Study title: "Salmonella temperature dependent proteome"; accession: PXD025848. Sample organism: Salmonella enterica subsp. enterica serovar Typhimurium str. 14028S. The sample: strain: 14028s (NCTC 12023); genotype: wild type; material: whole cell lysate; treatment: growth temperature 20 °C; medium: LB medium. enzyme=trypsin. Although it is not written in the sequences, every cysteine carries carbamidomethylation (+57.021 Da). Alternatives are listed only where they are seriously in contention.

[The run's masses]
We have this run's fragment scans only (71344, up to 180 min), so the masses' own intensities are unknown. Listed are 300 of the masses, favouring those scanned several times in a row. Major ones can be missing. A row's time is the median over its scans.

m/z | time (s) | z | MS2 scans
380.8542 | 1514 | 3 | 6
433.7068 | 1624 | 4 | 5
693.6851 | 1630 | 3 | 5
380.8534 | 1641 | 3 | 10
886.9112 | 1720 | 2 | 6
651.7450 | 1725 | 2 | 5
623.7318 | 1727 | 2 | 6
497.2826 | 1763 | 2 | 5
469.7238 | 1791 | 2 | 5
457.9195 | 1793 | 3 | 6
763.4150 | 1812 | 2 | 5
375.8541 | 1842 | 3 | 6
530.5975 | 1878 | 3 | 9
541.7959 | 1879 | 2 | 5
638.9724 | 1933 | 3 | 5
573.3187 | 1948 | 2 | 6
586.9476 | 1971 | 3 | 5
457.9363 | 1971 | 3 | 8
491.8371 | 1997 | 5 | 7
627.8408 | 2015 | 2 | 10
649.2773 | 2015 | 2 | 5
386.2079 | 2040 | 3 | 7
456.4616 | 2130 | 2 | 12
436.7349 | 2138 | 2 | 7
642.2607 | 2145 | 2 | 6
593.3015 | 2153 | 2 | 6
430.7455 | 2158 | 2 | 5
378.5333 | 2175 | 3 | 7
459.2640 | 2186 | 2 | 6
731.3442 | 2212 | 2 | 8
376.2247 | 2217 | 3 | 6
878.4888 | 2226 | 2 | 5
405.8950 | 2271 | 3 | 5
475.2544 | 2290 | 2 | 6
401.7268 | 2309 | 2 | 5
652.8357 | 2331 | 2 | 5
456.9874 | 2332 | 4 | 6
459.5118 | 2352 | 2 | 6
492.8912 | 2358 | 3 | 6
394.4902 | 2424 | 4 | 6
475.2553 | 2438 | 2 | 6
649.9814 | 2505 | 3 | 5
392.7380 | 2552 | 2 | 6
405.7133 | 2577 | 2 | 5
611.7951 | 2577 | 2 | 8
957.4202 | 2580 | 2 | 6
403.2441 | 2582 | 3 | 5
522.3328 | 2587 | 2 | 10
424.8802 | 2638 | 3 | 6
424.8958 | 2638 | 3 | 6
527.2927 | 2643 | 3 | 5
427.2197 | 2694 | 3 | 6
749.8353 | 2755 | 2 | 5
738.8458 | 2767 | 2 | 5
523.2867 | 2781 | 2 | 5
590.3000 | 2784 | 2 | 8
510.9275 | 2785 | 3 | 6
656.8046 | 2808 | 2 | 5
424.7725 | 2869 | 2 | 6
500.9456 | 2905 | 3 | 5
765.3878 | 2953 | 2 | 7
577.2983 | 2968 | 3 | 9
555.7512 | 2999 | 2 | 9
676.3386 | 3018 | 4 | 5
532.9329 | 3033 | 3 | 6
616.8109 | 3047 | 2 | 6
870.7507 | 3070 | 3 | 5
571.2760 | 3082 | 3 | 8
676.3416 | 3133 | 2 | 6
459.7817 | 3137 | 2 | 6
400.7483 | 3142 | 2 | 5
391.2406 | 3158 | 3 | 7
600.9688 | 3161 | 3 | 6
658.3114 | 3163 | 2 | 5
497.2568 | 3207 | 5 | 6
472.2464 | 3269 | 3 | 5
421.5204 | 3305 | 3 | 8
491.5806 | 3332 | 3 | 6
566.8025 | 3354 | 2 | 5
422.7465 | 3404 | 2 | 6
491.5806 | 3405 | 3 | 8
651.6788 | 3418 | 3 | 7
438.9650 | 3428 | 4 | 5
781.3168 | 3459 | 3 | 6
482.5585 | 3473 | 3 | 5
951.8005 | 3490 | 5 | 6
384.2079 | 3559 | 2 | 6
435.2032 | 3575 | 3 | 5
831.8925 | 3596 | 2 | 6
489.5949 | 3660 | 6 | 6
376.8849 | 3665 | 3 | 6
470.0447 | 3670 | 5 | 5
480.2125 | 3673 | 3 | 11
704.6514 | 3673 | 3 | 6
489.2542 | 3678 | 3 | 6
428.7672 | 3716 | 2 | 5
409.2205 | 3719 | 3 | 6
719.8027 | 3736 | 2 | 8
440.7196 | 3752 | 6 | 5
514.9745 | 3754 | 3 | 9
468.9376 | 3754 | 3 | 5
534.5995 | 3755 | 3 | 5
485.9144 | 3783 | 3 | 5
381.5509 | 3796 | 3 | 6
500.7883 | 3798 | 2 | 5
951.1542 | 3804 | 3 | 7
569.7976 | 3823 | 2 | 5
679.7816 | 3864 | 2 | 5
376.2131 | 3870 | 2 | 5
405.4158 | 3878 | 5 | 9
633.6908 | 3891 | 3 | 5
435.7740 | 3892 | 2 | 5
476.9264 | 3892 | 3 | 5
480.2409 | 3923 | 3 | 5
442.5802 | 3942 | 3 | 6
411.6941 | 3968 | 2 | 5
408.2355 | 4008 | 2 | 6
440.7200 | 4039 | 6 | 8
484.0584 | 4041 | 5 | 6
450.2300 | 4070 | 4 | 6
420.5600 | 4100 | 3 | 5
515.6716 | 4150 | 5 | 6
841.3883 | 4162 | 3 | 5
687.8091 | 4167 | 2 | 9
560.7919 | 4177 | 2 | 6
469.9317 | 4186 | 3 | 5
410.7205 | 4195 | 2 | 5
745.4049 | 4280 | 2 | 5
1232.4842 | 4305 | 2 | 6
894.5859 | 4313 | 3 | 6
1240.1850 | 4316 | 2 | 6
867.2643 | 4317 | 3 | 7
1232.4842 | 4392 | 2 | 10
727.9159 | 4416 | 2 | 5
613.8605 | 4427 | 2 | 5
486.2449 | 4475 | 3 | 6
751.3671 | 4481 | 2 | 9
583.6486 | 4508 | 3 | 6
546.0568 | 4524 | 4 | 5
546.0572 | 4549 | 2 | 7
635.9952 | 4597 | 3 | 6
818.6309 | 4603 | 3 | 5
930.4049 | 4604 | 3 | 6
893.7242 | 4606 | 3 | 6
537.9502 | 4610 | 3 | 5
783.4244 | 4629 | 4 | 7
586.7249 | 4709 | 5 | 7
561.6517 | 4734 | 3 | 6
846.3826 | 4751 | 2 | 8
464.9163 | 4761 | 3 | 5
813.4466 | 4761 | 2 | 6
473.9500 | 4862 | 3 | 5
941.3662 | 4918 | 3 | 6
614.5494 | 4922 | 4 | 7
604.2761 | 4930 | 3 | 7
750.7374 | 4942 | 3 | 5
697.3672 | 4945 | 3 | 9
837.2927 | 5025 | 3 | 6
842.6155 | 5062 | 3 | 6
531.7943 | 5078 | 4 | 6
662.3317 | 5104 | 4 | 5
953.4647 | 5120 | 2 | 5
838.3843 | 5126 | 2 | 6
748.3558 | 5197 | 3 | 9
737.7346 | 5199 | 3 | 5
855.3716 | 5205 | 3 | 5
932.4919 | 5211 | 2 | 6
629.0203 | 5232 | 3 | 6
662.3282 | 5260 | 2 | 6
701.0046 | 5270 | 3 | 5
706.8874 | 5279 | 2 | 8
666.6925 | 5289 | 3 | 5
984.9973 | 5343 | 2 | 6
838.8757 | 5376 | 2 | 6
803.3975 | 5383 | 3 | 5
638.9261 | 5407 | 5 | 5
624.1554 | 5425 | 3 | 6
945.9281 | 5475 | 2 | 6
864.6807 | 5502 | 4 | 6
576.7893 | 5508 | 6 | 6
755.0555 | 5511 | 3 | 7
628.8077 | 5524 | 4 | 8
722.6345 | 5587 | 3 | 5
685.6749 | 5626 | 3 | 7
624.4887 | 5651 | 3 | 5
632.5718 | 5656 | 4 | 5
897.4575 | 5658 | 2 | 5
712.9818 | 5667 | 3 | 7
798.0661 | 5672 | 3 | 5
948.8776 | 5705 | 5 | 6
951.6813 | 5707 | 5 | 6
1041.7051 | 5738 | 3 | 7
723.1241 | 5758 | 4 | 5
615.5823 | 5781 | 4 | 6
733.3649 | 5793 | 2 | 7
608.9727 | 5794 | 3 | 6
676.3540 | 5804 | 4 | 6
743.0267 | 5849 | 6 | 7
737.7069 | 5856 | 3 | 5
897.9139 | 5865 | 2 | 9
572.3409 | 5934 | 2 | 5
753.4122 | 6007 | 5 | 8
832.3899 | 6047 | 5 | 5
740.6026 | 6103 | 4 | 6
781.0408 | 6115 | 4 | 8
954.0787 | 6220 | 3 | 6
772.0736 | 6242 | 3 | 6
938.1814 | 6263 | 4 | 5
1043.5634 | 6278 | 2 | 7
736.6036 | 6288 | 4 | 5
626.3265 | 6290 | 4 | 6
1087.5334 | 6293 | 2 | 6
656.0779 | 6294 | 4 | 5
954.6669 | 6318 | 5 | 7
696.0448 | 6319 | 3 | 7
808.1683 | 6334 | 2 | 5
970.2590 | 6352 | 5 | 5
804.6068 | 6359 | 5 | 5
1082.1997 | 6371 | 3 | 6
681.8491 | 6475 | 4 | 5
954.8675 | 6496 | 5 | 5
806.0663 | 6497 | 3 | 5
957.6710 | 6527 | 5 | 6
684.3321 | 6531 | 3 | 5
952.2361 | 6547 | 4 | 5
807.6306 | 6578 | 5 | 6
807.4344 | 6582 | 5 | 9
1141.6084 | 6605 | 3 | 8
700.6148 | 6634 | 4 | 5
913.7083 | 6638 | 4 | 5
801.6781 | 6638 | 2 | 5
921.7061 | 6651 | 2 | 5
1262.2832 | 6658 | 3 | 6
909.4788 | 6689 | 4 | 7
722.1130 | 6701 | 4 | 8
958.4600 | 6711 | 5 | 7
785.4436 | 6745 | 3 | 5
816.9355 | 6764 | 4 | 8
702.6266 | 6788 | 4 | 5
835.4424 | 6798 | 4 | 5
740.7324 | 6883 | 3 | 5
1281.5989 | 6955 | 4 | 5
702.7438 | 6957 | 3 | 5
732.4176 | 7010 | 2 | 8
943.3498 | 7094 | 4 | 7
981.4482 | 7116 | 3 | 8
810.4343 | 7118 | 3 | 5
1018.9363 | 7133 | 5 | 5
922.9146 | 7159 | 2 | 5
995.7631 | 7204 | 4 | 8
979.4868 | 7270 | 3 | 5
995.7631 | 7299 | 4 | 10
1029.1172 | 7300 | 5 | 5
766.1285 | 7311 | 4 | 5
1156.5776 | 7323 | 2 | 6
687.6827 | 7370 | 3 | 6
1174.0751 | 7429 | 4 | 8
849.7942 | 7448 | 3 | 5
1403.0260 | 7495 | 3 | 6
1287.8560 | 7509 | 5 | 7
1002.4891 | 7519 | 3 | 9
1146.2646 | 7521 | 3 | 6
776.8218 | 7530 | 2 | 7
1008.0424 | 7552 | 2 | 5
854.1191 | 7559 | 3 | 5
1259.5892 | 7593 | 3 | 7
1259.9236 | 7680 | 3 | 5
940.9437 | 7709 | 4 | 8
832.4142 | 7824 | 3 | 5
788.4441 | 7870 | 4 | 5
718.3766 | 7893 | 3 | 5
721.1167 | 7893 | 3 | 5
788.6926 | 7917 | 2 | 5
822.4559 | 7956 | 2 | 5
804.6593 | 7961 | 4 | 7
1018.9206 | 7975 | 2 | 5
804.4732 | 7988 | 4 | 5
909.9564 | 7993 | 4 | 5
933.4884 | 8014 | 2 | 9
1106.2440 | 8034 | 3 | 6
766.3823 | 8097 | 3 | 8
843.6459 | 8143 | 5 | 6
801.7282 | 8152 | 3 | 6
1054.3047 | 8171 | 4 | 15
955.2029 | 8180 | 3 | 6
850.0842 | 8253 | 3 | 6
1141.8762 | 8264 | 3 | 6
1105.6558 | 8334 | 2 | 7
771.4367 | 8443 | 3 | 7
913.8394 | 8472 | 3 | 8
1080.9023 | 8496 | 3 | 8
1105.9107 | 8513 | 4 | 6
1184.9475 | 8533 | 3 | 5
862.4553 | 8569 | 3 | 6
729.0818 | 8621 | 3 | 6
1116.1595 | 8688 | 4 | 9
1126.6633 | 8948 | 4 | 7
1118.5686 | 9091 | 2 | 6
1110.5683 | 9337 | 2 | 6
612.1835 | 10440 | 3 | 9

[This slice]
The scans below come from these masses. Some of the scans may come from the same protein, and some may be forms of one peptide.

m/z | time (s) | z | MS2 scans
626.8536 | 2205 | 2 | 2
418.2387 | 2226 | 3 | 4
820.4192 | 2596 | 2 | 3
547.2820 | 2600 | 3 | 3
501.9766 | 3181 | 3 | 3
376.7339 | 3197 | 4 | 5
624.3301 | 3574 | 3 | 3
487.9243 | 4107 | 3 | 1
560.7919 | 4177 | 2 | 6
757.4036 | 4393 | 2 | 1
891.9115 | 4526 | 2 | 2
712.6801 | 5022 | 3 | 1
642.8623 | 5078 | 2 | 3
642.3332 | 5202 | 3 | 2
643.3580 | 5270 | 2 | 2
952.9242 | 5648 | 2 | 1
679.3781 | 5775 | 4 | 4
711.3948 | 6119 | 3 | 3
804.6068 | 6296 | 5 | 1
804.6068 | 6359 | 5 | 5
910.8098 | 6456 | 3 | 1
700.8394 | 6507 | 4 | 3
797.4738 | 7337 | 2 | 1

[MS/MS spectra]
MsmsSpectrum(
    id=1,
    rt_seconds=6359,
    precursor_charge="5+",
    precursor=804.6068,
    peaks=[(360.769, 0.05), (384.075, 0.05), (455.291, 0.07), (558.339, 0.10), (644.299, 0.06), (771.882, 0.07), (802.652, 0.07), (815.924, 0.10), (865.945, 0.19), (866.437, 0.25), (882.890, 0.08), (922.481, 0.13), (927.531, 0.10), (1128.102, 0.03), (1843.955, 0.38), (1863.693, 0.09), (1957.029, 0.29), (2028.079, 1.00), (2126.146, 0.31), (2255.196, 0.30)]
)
Peptide call: IVSEFGRDANDTGSTDVQVALLTAQINHLQGHFAEHK, probability 60%; or anything else, probability 40%
From: Small ribosomal subunit protein uS15 (rpsO, P66431), if the peptide is right
Fragment annotation:
b_12-H2O++: 644.299
y_15++: 865.945
y_16++: 922.481
y_20++: 1128.102
y_16: 1843.955
y_17: 1957.029
y_18: 2028.079
y_20: 2255.196

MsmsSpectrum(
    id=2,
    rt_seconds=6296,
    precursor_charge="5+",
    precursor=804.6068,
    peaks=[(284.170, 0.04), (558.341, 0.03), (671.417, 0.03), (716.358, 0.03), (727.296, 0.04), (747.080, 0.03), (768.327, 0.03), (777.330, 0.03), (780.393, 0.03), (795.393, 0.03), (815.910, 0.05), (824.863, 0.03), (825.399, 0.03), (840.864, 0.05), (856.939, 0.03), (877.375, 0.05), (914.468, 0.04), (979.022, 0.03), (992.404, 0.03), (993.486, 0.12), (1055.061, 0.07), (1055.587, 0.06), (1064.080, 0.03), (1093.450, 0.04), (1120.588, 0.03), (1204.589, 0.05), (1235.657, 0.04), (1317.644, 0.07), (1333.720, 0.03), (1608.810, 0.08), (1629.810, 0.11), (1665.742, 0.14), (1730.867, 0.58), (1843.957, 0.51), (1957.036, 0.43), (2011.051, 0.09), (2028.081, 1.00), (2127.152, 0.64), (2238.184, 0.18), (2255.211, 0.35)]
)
Peptide call: IVSEFGRDANDTGSTDVQVALLTAQINHLQGHFAEHK, probability 90%
From: Small ribosomal subunit protein uS15 (rpsO, P66431)
Fragment annotation:
y_2: 284.170
b_16-NH3++: 824.863
y_7: 825.399
y_15-H2O++: 856.939
y_17++: 979.022
y_19-H2O++: 1055.061
y_19++: 1064.080
y_11: 1317.644
y_14: 1629.810
b_16: 1665.742
y_15: 1730.867
y_16: 1843.957
y_17: 1957.036
y_18-NH3: 2011.051
y_18: 2028.081
y_19: 2127.152
y_20-NH3: 2238.184
y_20: 2255.211

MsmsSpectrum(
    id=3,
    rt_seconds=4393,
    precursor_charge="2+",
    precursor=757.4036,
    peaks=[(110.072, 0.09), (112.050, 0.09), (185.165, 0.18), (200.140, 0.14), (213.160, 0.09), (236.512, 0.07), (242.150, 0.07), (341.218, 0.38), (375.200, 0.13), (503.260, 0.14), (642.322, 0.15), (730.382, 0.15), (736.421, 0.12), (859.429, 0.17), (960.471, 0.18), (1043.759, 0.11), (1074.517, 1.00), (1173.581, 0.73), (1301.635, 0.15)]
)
Peptide call: VLQVNTENLQAER, probability 99%
From: Serine--tRNA ligase (serS, P67563)
Fragment annotation:
a_2: 185.165
b_2: 213.160
LQ internal: 242.150
b_3: 341.218
y_3: 375.200
y_4: 503.260
y_11-H2O++: 642.322
y_6: 730.382
y_7: 859.429
y_8: 960.471
y_9: 1074.517
y_10: 1173.581
y_11: 1301.635

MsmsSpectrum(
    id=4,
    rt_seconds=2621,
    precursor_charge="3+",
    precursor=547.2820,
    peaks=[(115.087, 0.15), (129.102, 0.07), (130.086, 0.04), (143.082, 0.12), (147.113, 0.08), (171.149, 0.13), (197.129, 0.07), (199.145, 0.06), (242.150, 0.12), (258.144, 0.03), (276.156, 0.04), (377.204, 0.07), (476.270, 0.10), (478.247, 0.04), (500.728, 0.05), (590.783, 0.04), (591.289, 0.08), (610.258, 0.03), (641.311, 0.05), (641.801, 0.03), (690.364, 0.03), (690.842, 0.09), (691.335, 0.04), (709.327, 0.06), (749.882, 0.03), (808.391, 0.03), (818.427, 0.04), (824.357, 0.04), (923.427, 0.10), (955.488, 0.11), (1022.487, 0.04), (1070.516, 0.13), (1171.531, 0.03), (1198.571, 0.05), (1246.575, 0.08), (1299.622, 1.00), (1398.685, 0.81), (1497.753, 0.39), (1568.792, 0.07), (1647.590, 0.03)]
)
Peptide call: AAVVTQDHQVDVTEK, probability 99%
From: alcohol dehydrogenase (adhP, A0A0F6B1I0)
Fragment annotation:
a_2: 115.087
y_1-H2O: 129.102
y_1-NH3: 130.086
b_2: 143.082
y_1: 147.113
VV-CO internal: 171.149
VV internal: 199.145
b_3: 242.150
y_2-H2O: 258.144
y_2: 276.156
y_3: 377.204
y_4: 476.270
y_8++: 478.247
y_10-H2O++: 590.783
y_11-H2O++: 641.311
y_11-NH3++: 641.801
y_6: 690.364
y_12-H2O++: 690.842
y_12-NH3++: 691.335
y_7: 818.427
y_8: 955.488
y_9: 1070.516
y_10: 1198.571
y_11: 1299.622
y_12: 1398.685
y_13: 1497.753
y_14: 1568.792

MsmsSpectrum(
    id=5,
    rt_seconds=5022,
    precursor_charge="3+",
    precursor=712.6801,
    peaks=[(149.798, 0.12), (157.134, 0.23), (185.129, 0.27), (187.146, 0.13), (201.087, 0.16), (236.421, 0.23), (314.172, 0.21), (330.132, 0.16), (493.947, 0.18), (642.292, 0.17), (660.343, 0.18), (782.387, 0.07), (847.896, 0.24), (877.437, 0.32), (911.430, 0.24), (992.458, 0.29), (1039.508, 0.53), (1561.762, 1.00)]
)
Peptide call: LAEEMGADLTIN(+0.98)SRTEDAAK, probability 70%; or anything else, probability 30%
From: alcohol dehydrogenase (adhP, A0A0F6B1I0), if the peptide is right
Fragment annotation:
a_2: 157.134
b_2: 185.129
b_3: 314.172
AEE internal: 330.132
y_12++: 660.343
y_8: 877.437
y_9: 992.458

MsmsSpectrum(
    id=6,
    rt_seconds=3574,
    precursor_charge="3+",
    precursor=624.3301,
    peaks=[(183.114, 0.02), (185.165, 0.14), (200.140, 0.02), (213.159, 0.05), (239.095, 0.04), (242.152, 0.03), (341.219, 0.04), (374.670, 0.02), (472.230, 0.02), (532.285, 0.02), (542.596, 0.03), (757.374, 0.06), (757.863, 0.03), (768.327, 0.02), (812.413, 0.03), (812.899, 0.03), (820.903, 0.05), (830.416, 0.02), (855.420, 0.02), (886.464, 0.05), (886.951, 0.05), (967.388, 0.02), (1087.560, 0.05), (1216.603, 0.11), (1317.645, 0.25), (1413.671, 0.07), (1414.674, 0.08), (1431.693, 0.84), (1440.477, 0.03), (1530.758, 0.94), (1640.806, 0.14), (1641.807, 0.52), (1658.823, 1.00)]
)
Against scan 3, this peptide measures about 357.18 Da heavier. The peaks in common include scan 3's b_2 and b_3. Moved by the same mass: scan 3's y_6 to 1087.560 (y_9 here), y_7 to 1216.603 (y_10 here), y_8 to 1317.645 (y_11 here), y_9 to 1431.693 (y_12 here), y_10 to 1530.758 (y_13 here).
Peptide call: VLQVNTENLQAERNSR, probability 99%
From: Serine--tRNA ligase (serS, P67563)
Fragment annotation:
a_2: 185.165
b_2: 213.159
LQ internal: 242.152
b_3: 341.219
y_13-NH3++: 757.374
y_14-H2O++: 820.903
y_15++: 886.464
y_9: 1087.560
y_10: 1216.603
y_11: 1317.645
y_12-H2O: 1413.671
y_12-NH3: 1414.674
y_12: 1431.693
y_13: 1530.758
y_14-H2O: 1640.806
y_14-NH3: 1641.807
y_14: 1658.823

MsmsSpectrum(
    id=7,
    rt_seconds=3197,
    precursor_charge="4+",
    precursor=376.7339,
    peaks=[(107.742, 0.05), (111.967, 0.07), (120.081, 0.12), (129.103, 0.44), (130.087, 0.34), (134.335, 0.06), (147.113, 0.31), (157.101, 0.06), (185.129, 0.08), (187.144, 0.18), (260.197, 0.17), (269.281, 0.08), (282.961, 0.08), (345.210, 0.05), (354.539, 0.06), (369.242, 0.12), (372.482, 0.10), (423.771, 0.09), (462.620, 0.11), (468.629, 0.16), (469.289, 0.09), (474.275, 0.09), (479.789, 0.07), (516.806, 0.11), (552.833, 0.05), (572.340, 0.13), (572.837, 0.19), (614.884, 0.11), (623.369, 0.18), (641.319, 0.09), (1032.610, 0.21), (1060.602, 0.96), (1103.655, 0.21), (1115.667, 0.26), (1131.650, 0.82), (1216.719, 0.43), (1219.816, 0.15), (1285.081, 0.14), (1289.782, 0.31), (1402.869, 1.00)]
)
Peptide call: TLRPLRHGEALLK, probability 99%
From: alcohol dehydrogenase (adhP, A0A0F6B1I0)
Fragment annotation:
y_1-H2O: 129.103
y_1-NH3: 130.087
y_1: 147.113
AL internal: 185.129
y_3++: 187.144
y_2: 260.197
b_6++: 369.242
prec-NH3++++: 372.482
a_9: 1032.610
b_9: 1060.602
y_10-H2O: 1115.667
y_11: 1289.782
y_12: 1402.869

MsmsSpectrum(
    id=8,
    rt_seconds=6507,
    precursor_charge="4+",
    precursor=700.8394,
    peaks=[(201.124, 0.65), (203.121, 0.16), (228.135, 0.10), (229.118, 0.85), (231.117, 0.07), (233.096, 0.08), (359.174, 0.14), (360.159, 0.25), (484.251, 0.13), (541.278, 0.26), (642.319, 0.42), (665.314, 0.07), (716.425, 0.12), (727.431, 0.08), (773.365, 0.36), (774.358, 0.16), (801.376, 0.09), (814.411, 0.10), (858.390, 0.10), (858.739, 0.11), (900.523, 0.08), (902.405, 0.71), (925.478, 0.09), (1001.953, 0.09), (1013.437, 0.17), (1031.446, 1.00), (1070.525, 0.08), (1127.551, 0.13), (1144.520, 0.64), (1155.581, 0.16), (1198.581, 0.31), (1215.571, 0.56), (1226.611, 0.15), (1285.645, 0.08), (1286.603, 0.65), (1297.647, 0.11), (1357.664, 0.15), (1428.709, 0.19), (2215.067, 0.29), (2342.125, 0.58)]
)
Peptide call: VEMVQIVRPEDSMAALEEMTGHAEK, probability 99%
From: Serine--tRNA ligase (serS, P67563)
Fragment annotation:
a_2: 201.124
MV-CO internal: 203.121
VQ internal: 228.135
b_2: 229.118
MV internal: 231.117
MT internal: 233.096
MVQ internal: 359.174
b_3: 360.159
y_4: 484.251
y_5: 541.278
y_6: 642.319
y_7: 773.365
y_22+++: 814.411
y_8: 902.405
y_9-H2O: 1013.437
y_9: 1031.446
y_10: 1144.520
y_11: 1215.571
y_12: 1286.603
y_21: 2342.125

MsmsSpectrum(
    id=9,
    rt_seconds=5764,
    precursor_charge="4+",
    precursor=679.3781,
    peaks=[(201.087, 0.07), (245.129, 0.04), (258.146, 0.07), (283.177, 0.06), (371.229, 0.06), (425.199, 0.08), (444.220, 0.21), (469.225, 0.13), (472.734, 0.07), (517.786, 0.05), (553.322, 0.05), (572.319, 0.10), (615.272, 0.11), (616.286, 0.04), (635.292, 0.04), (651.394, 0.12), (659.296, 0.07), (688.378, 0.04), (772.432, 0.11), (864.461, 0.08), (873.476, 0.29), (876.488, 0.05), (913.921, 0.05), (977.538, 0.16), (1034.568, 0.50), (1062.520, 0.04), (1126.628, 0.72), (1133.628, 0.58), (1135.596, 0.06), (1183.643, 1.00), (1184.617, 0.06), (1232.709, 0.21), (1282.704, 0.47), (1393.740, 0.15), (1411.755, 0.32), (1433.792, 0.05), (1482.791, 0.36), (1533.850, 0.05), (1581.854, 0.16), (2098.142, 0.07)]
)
Peptide call: TGVILGHEGIGVVAEVGPGVTSLKPGDR, probability 99%
From: alcohol dehydrogenase (adhP, A0A0F6B1I0)
Fragment annotation:
AE internal: 201.087
b_3: 258.146
KPG internal: 283.177
b_4: 371.229
y_4: 444.220
b_11++: 517.786
y_5: 572.319
y_7: 772.432
b_9: 864.461
y_8: 873.476
b_10: 977.538
b_11: 1034.568
y_11: 1126.628
b_12: 1133.628
y_12: 1183.643
b_13: 1232.709
y_13: 1282.704
y_14-H2O: 1393.740
y_14: 1411.755
y_15: 1482.791
y_16: 1581.854

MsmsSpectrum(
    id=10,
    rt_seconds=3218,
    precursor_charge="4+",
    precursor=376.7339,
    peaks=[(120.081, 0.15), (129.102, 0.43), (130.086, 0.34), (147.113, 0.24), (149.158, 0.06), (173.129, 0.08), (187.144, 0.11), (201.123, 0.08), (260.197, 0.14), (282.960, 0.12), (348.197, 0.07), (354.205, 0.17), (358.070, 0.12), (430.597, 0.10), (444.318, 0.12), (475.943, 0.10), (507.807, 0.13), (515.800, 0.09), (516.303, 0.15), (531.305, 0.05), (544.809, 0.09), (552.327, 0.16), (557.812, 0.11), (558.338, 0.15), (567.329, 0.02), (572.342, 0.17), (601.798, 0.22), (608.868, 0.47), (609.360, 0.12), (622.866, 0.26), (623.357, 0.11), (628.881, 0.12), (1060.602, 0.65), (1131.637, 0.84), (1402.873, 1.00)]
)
The same precursor as scan 7 and at about the same time. Shared peaks include scan 7's b_9, y_1, y_2, y_3++ and y_12.
Peptide call: TLRPLRHGEALLK, probability 99%
From: alcohol dehydrogenase (adhP, A0A0F6B1I0)
Fragment annotation:
y_1-H2O: 129.102
y_1-NH3: 130.086
y_1: 147.113
y_3++: 187.144
y_2: 260.197
b_9+++: 354.205
y_11+++: 430.597
y_4: 444.318
b_10-NH3++: 557.812
y_10-H2O++: 558.338
b_11++: 622.866
b_9: 1060.602
b_10: 1131.637
y_12: 1402.873

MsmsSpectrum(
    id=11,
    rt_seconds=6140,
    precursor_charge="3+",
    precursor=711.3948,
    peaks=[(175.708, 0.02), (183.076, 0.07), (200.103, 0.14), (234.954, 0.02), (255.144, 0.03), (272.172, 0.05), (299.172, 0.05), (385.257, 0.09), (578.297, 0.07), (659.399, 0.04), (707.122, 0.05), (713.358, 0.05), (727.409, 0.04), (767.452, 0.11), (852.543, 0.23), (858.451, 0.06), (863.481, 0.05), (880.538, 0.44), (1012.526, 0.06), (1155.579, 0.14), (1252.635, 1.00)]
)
Peptide call: AGGRVVAVGLPPEAMNLDIPR, probability 90%
From: alcohol dehydrogenase (adhP, A0A0F6B1I0)
Fragment annotation:
y_2-NH3: 255.144
y_2: 272.172
y_3: 385.257
y_10++: 578.297
y_6: 727.409
b_9: 767.452
a_10: 852.543
y_7: 858.451
b_10: 880.538
y_10: 1155.579
y_11: 1252.635

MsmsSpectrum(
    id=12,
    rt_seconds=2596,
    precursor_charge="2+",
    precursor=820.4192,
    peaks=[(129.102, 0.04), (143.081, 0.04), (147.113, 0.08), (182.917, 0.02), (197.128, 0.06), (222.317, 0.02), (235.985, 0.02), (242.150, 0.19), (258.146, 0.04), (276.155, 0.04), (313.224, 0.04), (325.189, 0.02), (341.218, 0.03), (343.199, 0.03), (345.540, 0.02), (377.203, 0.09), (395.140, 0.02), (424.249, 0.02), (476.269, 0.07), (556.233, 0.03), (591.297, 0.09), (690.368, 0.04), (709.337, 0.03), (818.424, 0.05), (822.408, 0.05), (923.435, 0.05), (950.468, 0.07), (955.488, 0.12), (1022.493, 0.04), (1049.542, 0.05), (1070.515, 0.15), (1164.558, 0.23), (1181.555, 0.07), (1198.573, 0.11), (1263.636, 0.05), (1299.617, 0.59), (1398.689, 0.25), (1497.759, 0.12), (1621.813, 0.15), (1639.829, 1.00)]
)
The same neutral mass as scan 4, at another charge and at about the same time. Shared peaks include that scan's y_6, y_7, y_8, y_9, y_10, y_11, y_12 and y_13.
Peptide call: AAVVTQDHQVDVTEK, probability 99%
From: alcohol dehydrogenase (adhP, A0A0F6B1I0)
Fragment annotation:
y_1-H2O: 129.102
b_2: 143.081
y_1: 147.113
b_3: 242.150
y_2-H2O: 258.146
y_2: 276.155
a_4: 313.224
b_4: 341.218
y_3: 377.203
b_5-H2O: 424.249
y_4: 476.269
y_5: 591.297
y_6: 690.368
y_7: 818.424
b_8: 822.408
b_9: 950.468
y_8: 955.488
b_10: 1049.542
y_9: 1070.515
b_11: 1164.558
y_10-NH3: 1181.555
y_10: 1198.573
b_12: 1263.636
y_11: 1299.617
y_12: 1398.689
y_13: 1497.759
prec: 1639.829

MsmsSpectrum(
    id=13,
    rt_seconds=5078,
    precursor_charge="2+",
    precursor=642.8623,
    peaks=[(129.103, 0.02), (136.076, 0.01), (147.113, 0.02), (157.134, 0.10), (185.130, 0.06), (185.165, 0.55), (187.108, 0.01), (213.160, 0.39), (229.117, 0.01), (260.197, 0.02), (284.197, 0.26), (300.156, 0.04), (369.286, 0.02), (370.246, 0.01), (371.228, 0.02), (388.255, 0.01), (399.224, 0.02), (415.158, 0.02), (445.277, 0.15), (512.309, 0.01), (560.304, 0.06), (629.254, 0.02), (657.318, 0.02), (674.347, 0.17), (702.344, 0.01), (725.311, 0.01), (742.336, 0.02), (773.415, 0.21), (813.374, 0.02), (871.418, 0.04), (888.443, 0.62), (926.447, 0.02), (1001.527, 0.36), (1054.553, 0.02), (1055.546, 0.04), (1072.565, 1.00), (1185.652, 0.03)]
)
Peptide call: VIAIDVNDGQLK, probability 99%
From: alcohol dehydrogenase (adhP, A0A0F6B1I0)
Fragment annotation:
y_1-H2O: 129.103
y_1: 147.113
IA-CO internal: 157.134
IA internal: 185.130
a_2: 185.165
b_2: 213.160
ID internal: 229.117
y_2: 260.197
b_3: 284.197
AID internal: 300.156
y_3-H2O: 370.246
y_3-NH3: 371.228
y_3: 388.255
AIDV internal: 399.224
NDGQ internal: 415.158
y_4: 445.277
b_5: 512.309
y_5: 560.304
y_6-NH3: 657.318
y_6: 674.347
y_7: 773.415
y_8-NH3: 871.418
y_8: 888.443
y_9: 1001.527
y_10-H2O: 1054.553
y_10-NH3: 1055.546
y_10: 1072.565
y_11: 1185.652

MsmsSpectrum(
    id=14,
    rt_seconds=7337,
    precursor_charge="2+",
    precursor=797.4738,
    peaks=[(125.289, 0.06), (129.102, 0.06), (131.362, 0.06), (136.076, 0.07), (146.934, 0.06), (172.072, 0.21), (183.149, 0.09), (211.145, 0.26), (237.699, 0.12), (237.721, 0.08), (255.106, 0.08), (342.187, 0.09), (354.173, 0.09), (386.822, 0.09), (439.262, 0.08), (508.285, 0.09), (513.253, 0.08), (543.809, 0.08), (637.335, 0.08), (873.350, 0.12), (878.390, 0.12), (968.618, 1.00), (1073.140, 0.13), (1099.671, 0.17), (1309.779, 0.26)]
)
Peptide call: GNLPLMPGLTQLVLK, probability 90%
From: Phosphoserine phosphatase (serB, A0A0F6BBC4)
Fragment annotation:
y_1-H2O: 129.102
b_2: 172.072
LP-CO internal: 183.149
LP internal: 211.145
PLM internal: 342.187
y_9: 968.618
y_10: 1099.671
y_12: 1309.779

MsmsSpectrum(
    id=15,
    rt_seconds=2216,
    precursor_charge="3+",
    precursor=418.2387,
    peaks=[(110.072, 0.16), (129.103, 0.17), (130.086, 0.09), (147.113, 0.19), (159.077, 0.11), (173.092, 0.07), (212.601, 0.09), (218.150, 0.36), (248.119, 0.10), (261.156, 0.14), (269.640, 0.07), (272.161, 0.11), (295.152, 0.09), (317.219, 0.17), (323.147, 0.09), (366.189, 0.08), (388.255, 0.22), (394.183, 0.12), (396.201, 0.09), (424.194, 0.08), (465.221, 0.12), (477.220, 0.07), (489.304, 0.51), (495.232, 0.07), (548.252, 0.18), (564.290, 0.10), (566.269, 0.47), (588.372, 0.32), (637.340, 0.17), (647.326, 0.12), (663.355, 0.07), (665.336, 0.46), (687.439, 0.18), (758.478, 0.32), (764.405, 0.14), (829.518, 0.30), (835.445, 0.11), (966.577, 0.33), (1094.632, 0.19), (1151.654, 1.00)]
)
Peptide call: TGGAHAAVVTAVAK, probability 99%
From: alcohol dehydrogenase (adhP, A0A0F6B1I0)
Fragment annotation:
H immonium: 110.072
y_1-H2O: 129.103
y_1-NH3: 130.086
y_1: 147.113
b_2: 159.077
TA internal: 173.092
b_5++: 212.601
y_2: 218.150
b_6++: 248.119
VTA internal: 272.161
y_3: 317.219
GGAH internal: 323.147
y_4: 388.255
a_5: 396.201
b_5: 424.194
b_6-H2O: 477.220
y_5: 489.304
b_6: 495.232
b_7: 566.269
y_6: 588.372
a_8: 637.340
b_8-H2O: 647.326
b_8: 665.336
y_7: 687.439
y_8: 758.478
b_9: 764.405
y_9: 829.518
y_10: 966.577
y_12: 1094.632
y_13: 1151.654

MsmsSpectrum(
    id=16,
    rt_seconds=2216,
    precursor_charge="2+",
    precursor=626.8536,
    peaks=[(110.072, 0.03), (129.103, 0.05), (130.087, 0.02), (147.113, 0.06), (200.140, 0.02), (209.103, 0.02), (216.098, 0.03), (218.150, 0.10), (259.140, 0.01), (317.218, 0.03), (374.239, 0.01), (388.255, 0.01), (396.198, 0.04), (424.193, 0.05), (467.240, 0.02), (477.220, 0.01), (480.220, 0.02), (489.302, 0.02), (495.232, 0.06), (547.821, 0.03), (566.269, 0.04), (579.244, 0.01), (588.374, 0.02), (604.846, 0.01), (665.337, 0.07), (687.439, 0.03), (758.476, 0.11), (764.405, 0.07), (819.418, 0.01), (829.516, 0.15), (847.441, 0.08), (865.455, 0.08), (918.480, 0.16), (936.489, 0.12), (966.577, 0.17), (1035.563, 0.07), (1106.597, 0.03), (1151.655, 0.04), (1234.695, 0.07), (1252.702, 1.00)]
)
Same neutral mass as scan 15, in a different charge state and at about the same time. The peaks in common include scan 15's y_4, y_5, y_6, y_7, y_8, y_9, y_10 and y_13.
Peptide call: TGGAHAAVVTAVAK, probability 99%
From: alcohol dehydrogenase (adhP, A0A0F6B1I0)
Fragment annotation:
H immonium: 110.072
y_1-H2O: 129.103
y_1-NH3: 130.087
y_1: 147.113
y_2-H2O: 200.140
AH internal: 209.103
b_3: 216.098
y_2: 218.150
y_3: 317.218
y_4: 388.255
a_5: 396.198
b_5: 424.193
a_6: 467.240
b_6-H2O: 477.220
y_5: 489.302
b_6: 495.232
y_12++: 547.821
b_7: 566.269
y_6: 588.374
b_8: 665.337
y_7: 687.439
y_8: 758.476
b_9: 764.405
y_9: 829.516
b_10-H2O: 847.441
b_10: 865.455
b_11-H2O: 918.480
b_11: 936.489
y_10: 966.577
b_12: 1035.563
b_13: 1106.597
y_13: 1151.655
prec: 1252.702

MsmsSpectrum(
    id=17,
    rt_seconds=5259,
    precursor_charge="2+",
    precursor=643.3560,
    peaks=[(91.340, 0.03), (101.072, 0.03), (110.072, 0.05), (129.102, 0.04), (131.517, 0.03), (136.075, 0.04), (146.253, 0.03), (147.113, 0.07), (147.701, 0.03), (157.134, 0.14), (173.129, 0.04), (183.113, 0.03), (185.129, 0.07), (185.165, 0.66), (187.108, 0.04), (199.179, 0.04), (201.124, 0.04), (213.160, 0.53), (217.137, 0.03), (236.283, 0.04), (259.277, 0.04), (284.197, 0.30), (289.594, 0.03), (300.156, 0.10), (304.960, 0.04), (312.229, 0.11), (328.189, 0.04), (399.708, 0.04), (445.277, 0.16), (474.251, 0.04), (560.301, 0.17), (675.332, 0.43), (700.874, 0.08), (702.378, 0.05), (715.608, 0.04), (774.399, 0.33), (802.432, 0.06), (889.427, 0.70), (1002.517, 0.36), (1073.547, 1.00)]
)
Relative to scan 13, this peptide measures about 0.99 Da heavier. Shared peaks include scan 13's b_2, b_3, y_1, y_4 and y_5. Moved by the same mass: scan 13's y_6 to 675.332, y_7 to 774.399, y_8 to 889.427, y_9 to 1002.517, y_10 to 1073.547.
Peptide call: VIAIDVN(+0.98)DGQLK, probability 99%
From: alcohol dehydrogenase (adhP, A0A0F6B1I0)
Fragment annotation:
Q immonium: 101.072
y_1-H2O: 129.102
y_1: 147.113
IA-CO internal: 157.134
IA internal: 185.129
a_2: 185.165
b_2: 213.160
b_3: 284.197
AID internal: 300.156
IDV internal: 328.189
y_4: 445.277
y_5: 560.301
y_6: 675.332
y_7: 774.399
y_8: 889.427
y_9: 1002.517
y_10: 1073.547

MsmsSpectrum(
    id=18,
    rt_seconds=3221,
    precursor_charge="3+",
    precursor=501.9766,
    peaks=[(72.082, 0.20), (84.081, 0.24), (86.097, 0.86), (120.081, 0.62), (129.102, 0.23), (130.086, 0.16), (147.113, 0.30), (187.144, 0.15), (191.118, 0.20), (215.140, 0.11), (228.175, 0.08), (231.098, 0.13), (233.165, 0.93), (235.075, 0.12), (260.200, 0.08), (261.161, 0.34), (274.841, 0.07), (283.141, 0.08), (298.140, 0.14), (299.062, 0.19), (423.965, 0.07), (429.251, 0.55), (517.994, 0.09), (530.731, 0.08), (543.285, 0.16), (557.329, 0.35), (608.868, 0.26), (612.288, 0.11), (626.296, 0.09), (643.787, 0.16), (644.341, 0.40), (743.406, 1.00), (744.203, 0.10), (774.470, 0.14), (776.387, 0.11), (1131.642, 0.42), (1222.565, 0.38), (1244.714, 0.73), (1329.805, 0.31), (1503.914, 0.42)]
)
The same neutral mass as scan 7, in a different charge state and at about the same time. Recurring here: that scan's y_1, y_2 and y_3++.
Peptide call: TLRPLRHGEALLK, probability 90%
From: alcohol dehydrogenase (adhP, A0A0F6B1I0)
Fragment annotation:
K-NH3 immonium: 84.081
L/I immonium: 86.097
y_1-H2O: 129.102
y_1-NH3: 130.086
y_1: 147.113
y_3++: 187.144
b_2: 215.140
y_2: 260.200
b_7-NH3++: 429.251
b_10-H2O++: 557.329
b_10: 1131.642
b_11: 1244.714
prec: 1503.914

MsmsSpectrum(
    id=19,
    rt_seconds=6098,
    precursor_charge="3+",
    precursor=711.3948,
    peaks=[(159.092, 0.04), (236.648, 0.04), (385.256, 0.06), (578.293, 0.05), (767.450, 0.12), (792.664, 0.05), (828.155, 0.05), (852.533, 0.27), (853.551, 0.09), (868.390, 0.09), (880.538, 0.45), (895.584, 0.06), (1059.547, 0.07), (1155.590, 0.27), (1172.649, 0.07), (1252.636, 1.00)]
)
The same precursor as scan 11. Recurring here: that scan's b_9, b_10, y_3, y_10, y_10++ and y_11.
Peptide call: AGGRVVAVGLPPEAMNLDIPR, probability 60%; or anything else, probability 40%
From: alcohol dehydrogenase (adhP, A0A0F6B1I0), if the peptide is right
Fragment annotation:
y_3: 385.256
y_10++: 578.293
b_9: 767.450
b_10: 880.538
y_10: 1155.590
y_11: 1252.636

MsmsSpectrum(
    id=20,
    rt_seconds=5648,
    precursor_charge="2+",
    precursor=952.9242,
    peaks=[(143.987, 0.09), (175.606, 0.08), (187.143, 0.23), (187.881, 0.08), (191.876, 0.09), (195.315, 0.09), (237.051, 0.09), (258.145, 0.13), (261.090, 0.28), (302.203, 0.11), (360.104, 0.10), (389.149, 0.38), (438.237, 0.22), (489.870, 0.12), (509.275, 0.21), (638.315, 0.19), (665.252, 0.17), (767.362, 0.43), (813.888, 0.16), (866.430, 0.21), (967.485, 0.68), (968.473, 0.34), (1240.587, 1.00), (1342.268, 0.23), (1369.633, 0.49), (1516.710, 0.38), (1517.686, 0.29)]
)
Peptide call: MEQFECITVEEAYQK, probability 99%
From: Thiosulfate sulfurtransferase GlpE (glpE, P64251)
Fragment annotation:
y_2-NH3: 258.145
b_2: 261.090
b_3: 389.149
y_3: 438.237
y_4: 509.275
y_5: 638.315
b_5: 665.252
y_6: 767.362
y_13-H2O++: 813.888
y_7: 866.430
y_8: 967.485
y_10: 1240.587
y_11: 1369.633
y_12: 1516.710

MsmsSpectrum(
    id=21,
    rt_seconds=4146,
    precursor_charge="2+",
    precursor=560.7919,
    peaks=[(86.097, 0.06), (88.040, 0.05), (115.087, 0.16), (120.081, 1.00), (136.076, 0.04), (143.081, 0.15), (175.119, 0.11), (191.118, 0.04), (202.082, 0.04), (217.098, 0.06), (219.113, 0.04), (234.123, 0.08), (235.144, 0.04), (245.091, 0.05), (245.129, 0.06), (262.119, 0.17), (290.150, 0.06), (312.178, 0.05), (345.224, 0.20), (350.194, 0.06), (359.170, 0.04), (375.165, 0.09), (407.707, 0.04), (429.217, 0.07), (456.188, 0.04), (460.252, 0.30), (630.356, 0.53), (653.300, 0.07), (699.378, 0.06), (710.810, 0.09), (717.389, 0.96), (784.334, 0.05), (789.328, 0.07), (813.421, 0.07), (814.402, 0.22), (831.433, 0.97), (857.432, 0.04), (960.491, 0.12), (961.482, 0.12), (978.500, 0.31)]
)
Peptide call: AAFNSAVDAVR, probability 99%
From: alcohol dehydrogenase (adhP, A0A0F6B1I0)
Fragment annotation:
D immonium: 88.040
a_2: 115.087
F immonium: 120.081
b_2: 143.081
y_1: 175.119
AF-CO internal: 191.118
NS internal: 202.082
AF internal: 219.113
FN-CO internal: 234.123
FN internal: 262.119
b_3: 290.150
y_3: 345.224
y_7-H2O++: 350.194
y_8-NH3++: 407.707
y_4: 460.252
y_6: 630.356
y_7-H2O: 699.378
y_7: 717.389
y_8-H2O: 813.421
y_8-NH3: 814.402
y_8: 831.433
y_9-H2O: 960.491
y_9-NH3: 961.482
y_9: 978.500

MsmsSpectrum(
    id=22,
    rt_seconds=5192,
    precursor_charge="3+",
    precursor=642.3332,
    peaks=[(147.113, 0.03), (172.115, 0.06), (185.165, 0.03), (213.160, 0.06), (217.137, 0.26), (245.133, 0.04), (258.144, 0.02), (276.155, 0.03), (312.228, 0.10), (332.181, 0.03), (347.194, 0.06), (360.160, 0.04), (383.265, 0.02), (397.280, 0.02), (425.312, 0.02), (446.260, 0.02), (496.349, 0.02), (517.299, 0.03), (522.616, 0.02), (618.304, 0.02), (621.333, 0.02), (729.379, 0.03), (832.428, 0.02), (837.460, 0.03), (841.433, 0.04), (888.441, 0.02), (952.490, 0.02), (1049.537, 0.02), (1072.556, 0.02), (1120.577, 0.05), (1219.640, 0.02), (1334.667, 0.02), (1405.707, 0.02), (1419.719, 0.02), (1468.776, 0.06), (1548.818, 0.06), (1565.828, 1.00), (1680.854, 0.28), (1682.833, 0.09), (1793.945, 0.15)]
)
Peptide call: MLDPNLLRNEPDAVAEK, probability 99%
From: Serine--tRNA ligase (serS, P67563)
Fragment annotation:
y_1: 147.113
a_2: 217.137
b_2: 245.133
y_2-H2O: 258.144
y_2: 276.155
y_3: 347.194
b_3: 360.160
y_4: 446.260
y_5: 517.299
y_14+++: 522.616
y_11++: 621.333
y_7: 729.379
y_15-NH3++: 832.428
y_13: 1468.776
y_14-NH3: 1548.818
y_14: 1565.828
y_15: 1680.854
y_16: 1793.945

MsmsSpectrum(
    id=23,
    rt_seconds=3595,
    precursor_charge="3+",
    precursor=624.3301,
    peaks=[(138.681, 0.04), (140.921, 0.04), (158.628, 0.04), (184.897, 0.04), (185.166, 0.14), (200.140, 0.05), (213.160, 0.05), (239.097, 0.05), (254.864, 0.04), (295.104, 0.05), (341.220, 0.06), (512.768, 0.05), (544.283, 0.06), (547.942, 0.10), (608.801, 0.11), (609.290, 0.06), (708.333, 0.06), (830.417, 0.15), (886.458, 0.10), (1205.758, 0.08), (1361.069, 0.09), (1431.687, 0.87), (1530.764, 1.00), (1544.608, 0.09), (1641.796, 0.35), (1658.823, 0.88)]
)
The same precursor as scan 6 and at about the same time. The peaks in common include scan 6's b_2, b_3, y_12, y_13, y_14 and y_15++.
Peptide call: VLQVNTENLQAERNSR, probability 90%
From: Serine--tRNA ligase (serS, P67563)
Fragment annotation:
a_2: 185.166
b_2: 213.160
b_3: 341.220
y_9++: 544.283
y_10++: 608.801
y_15++: 886.458
y_12: 1431.687
y_13: 1530.764
y_14-NH3: 1641.796
y_14: 1658.823

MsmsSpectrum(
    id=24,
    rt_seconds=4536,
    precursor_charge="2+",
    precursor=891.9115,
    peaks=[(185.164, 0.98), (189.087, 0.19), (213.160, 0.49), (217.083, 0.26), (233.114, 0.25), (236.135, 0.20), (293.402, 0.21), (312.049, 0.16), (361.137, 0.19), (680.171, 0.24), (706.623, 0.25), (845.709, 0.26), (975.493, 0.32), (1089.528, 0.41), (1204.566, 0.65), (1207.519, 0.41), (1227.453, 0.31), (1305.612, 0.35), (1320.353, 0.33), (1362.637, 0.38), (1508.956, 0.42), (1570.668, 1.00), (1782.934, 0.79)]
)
Peptide call: IVSEFGRDANDTGSTDV, probability 99%
From: Small ribosomal subunit protein uS15 (rpsO, P66431)
Fragment annotation:
a_2: 185.164
ST internal: 189.087
b_2: 213.160
SE internal: 217.083
y_2: 233.114
DTGS internal: 361.137
b_9: 975.493
b_10: 1089.528
b_11: 1204.566
y_12: 1207.519
b_12: 1305.612
b_13: 1362.637
y_15: 1570.668

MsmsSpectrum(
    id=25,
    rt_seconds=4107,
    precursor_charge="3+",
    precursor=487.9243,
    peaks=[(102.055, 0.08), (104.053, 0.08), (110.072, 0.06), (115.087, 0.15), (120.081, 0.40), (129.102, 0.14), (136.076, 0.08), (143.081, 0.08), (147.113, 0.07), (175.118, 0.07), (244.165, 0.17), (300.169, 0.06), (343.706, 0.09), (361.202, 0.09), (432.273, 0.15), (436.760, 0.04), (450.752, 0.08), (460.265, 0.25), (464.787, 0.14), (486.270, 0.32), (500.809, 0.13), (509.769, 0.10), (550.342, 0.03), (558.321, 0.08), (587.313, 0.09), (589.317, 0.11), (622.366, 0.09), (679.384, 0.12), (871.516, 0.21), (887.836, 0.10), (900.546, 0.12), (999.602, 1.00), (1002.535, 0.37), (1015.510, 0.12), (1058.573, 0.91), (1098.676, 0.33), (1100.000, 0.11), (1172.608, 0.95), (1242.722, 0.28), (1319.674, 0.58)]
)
Compared with scan 21, the neutral mass is about 341.18 Da heavier. Recurring here: that scan's b_2 and y_1. Shifted by that mass: scan 21's y_7 to 1058.573 (y_11 here), y_8 to 1172.608 (y_12 here), y_9 to 1319.674 (y_13 here).
Peptide call: AAFNSAVDAVRAGGR, probability 99%
From: alcohol dehydrogenase (adhP, A0A0F6B1I0)
Fragment annotation:
a_2: 115.087
F immonium: 120.081
b_2: 143.081
y_1: 175.118
y_7++: 343.706
y_9++: 450.752
y_10++: 486.270
y_11: 1058.573
y_12: 1172.608
y_13: 1319.674

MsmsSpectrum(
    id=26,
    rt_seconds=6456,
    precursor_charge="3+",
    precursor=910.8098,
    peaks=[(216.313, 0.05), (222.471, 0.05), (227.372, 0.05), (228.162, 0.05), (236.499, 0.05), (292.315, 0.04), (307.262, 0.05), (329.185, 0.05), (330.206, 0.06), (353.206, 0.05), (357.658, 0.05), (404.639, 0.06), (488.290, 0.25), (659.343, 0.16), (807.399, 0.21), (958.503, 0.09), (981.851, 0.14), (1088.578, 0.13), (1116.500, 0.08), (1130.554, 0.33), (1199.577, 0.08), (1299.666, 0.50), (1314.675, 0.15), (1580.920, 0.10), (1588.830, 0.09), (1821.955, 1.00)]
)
Peptide call: LAQEHDIPLAQTVAIGDGANDLPMIK, probability 90%
From: Phosphoserine phosphatase (serB, A0A0F6BBC4)
Fragment annotation:
y_4: 488.290
b_12++: 659.343
b_7: 807.399
y_9: 958.503
b_10: 1088.578
y_11: 1130.554
b_12-H2O: 1299.666
y_13: 1314.675

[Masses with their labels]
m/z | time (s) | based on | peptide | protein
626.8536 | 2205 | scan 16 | TGGAHAAVVTAVAK | adhP
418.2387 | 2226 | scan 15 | TGGAHAAVVTAVAK | adhP
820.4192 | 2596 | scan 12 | AAVVTQDHQVDVTEK | adhP
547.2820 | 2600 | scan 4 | AAVVTQDHQVDVTEK | adhP
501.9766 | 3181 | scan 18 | TLRPLRHGEALLK | adhP
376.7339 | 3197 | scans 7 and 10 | TLRPLRHGEALLK | adhP
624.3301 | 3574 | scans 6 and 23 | VLQVNTENLQAERNSR | serS
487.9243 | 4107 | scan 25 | AAFNSAVDAVRAGGR | adhP
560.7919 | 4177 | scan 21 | AAFNSAVDAVR | adhP
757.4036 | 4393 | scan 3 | VLQVNTENLQAER | serS
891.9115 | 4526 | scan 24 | IVSEFGRDANDTGSTDV | rpsO
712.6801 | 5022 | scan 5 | LAEEMGADLTIN(+0.98)SRTEDAAK (uncertain) | adhP, if the peptide is right
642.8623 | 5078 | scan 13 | VIAIDVNDGQLK | adhP
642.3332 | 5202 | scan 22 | MLDPNLLRNEPDAVAEK | serS
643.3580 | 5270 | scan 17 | VIAIDVN(+0.98)DGQLK | adhP
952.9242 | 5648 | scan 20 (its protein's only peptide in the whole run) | MEQFECITVEEAYQK | glpE (rests on one peptide)
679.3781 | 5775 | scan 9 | TGVILGHEGIGVVAEVGPGVTSLKPGDR | adhP
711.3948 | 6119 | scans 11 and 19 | AGGRVVAVGLPPEAMNLDIPR | adhP
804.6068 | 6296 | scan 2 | IVSEFGRDANDTGSTDVQVALLTAQINHLQGHFAEHK | rpsO
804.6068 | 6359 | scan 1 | IVSEFGRDANDTGSTDVQVALLTAQINHLQGHFAEHK (uncertain) | rpsO, if the peptide is right
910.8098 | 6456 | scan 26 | LAQEHDIPLAQTVAIGDGANDLPMIK | serB
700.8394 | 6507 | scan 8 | VEMVQIVRPEDSMAALEEMTGHAEK | serS
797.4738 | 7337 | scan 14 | GNLPLMPGLTQLVLK | serB

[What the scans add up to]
- Scans 2 and 24: 2 peptides of Small ribosomal subunit protein uS15 (rpsO, P66431). These scans cover residues 11-47 of its 89 residues. Scan 1 may belong here too.
- Scans 3, 6, 8, 22 and 23: 4 peptides of Serine--tRNA ligase (serS, P67563). These scans cover residues 1-17, 39-54 and 290-314 of its 430 residues.
- Scans 4, 7, 9, 10, 11, 12, 13, 15, 16, 17, 18, 21 and 25: 8 peptides of alcohol dehydrogenase (adhP, A0A0F6B1I0). These scans cover residues 3-30, 52-79, 189-200 and 226-271 of its 336 residues. Scans 5 and 19 may belong here too.
- Scans 14 and 26: 2 peptides of Phosphoserine phosphatase (serB, A0A0F6BBC4). These scans cover residues 178-192 and 256-281 of its 322 residues.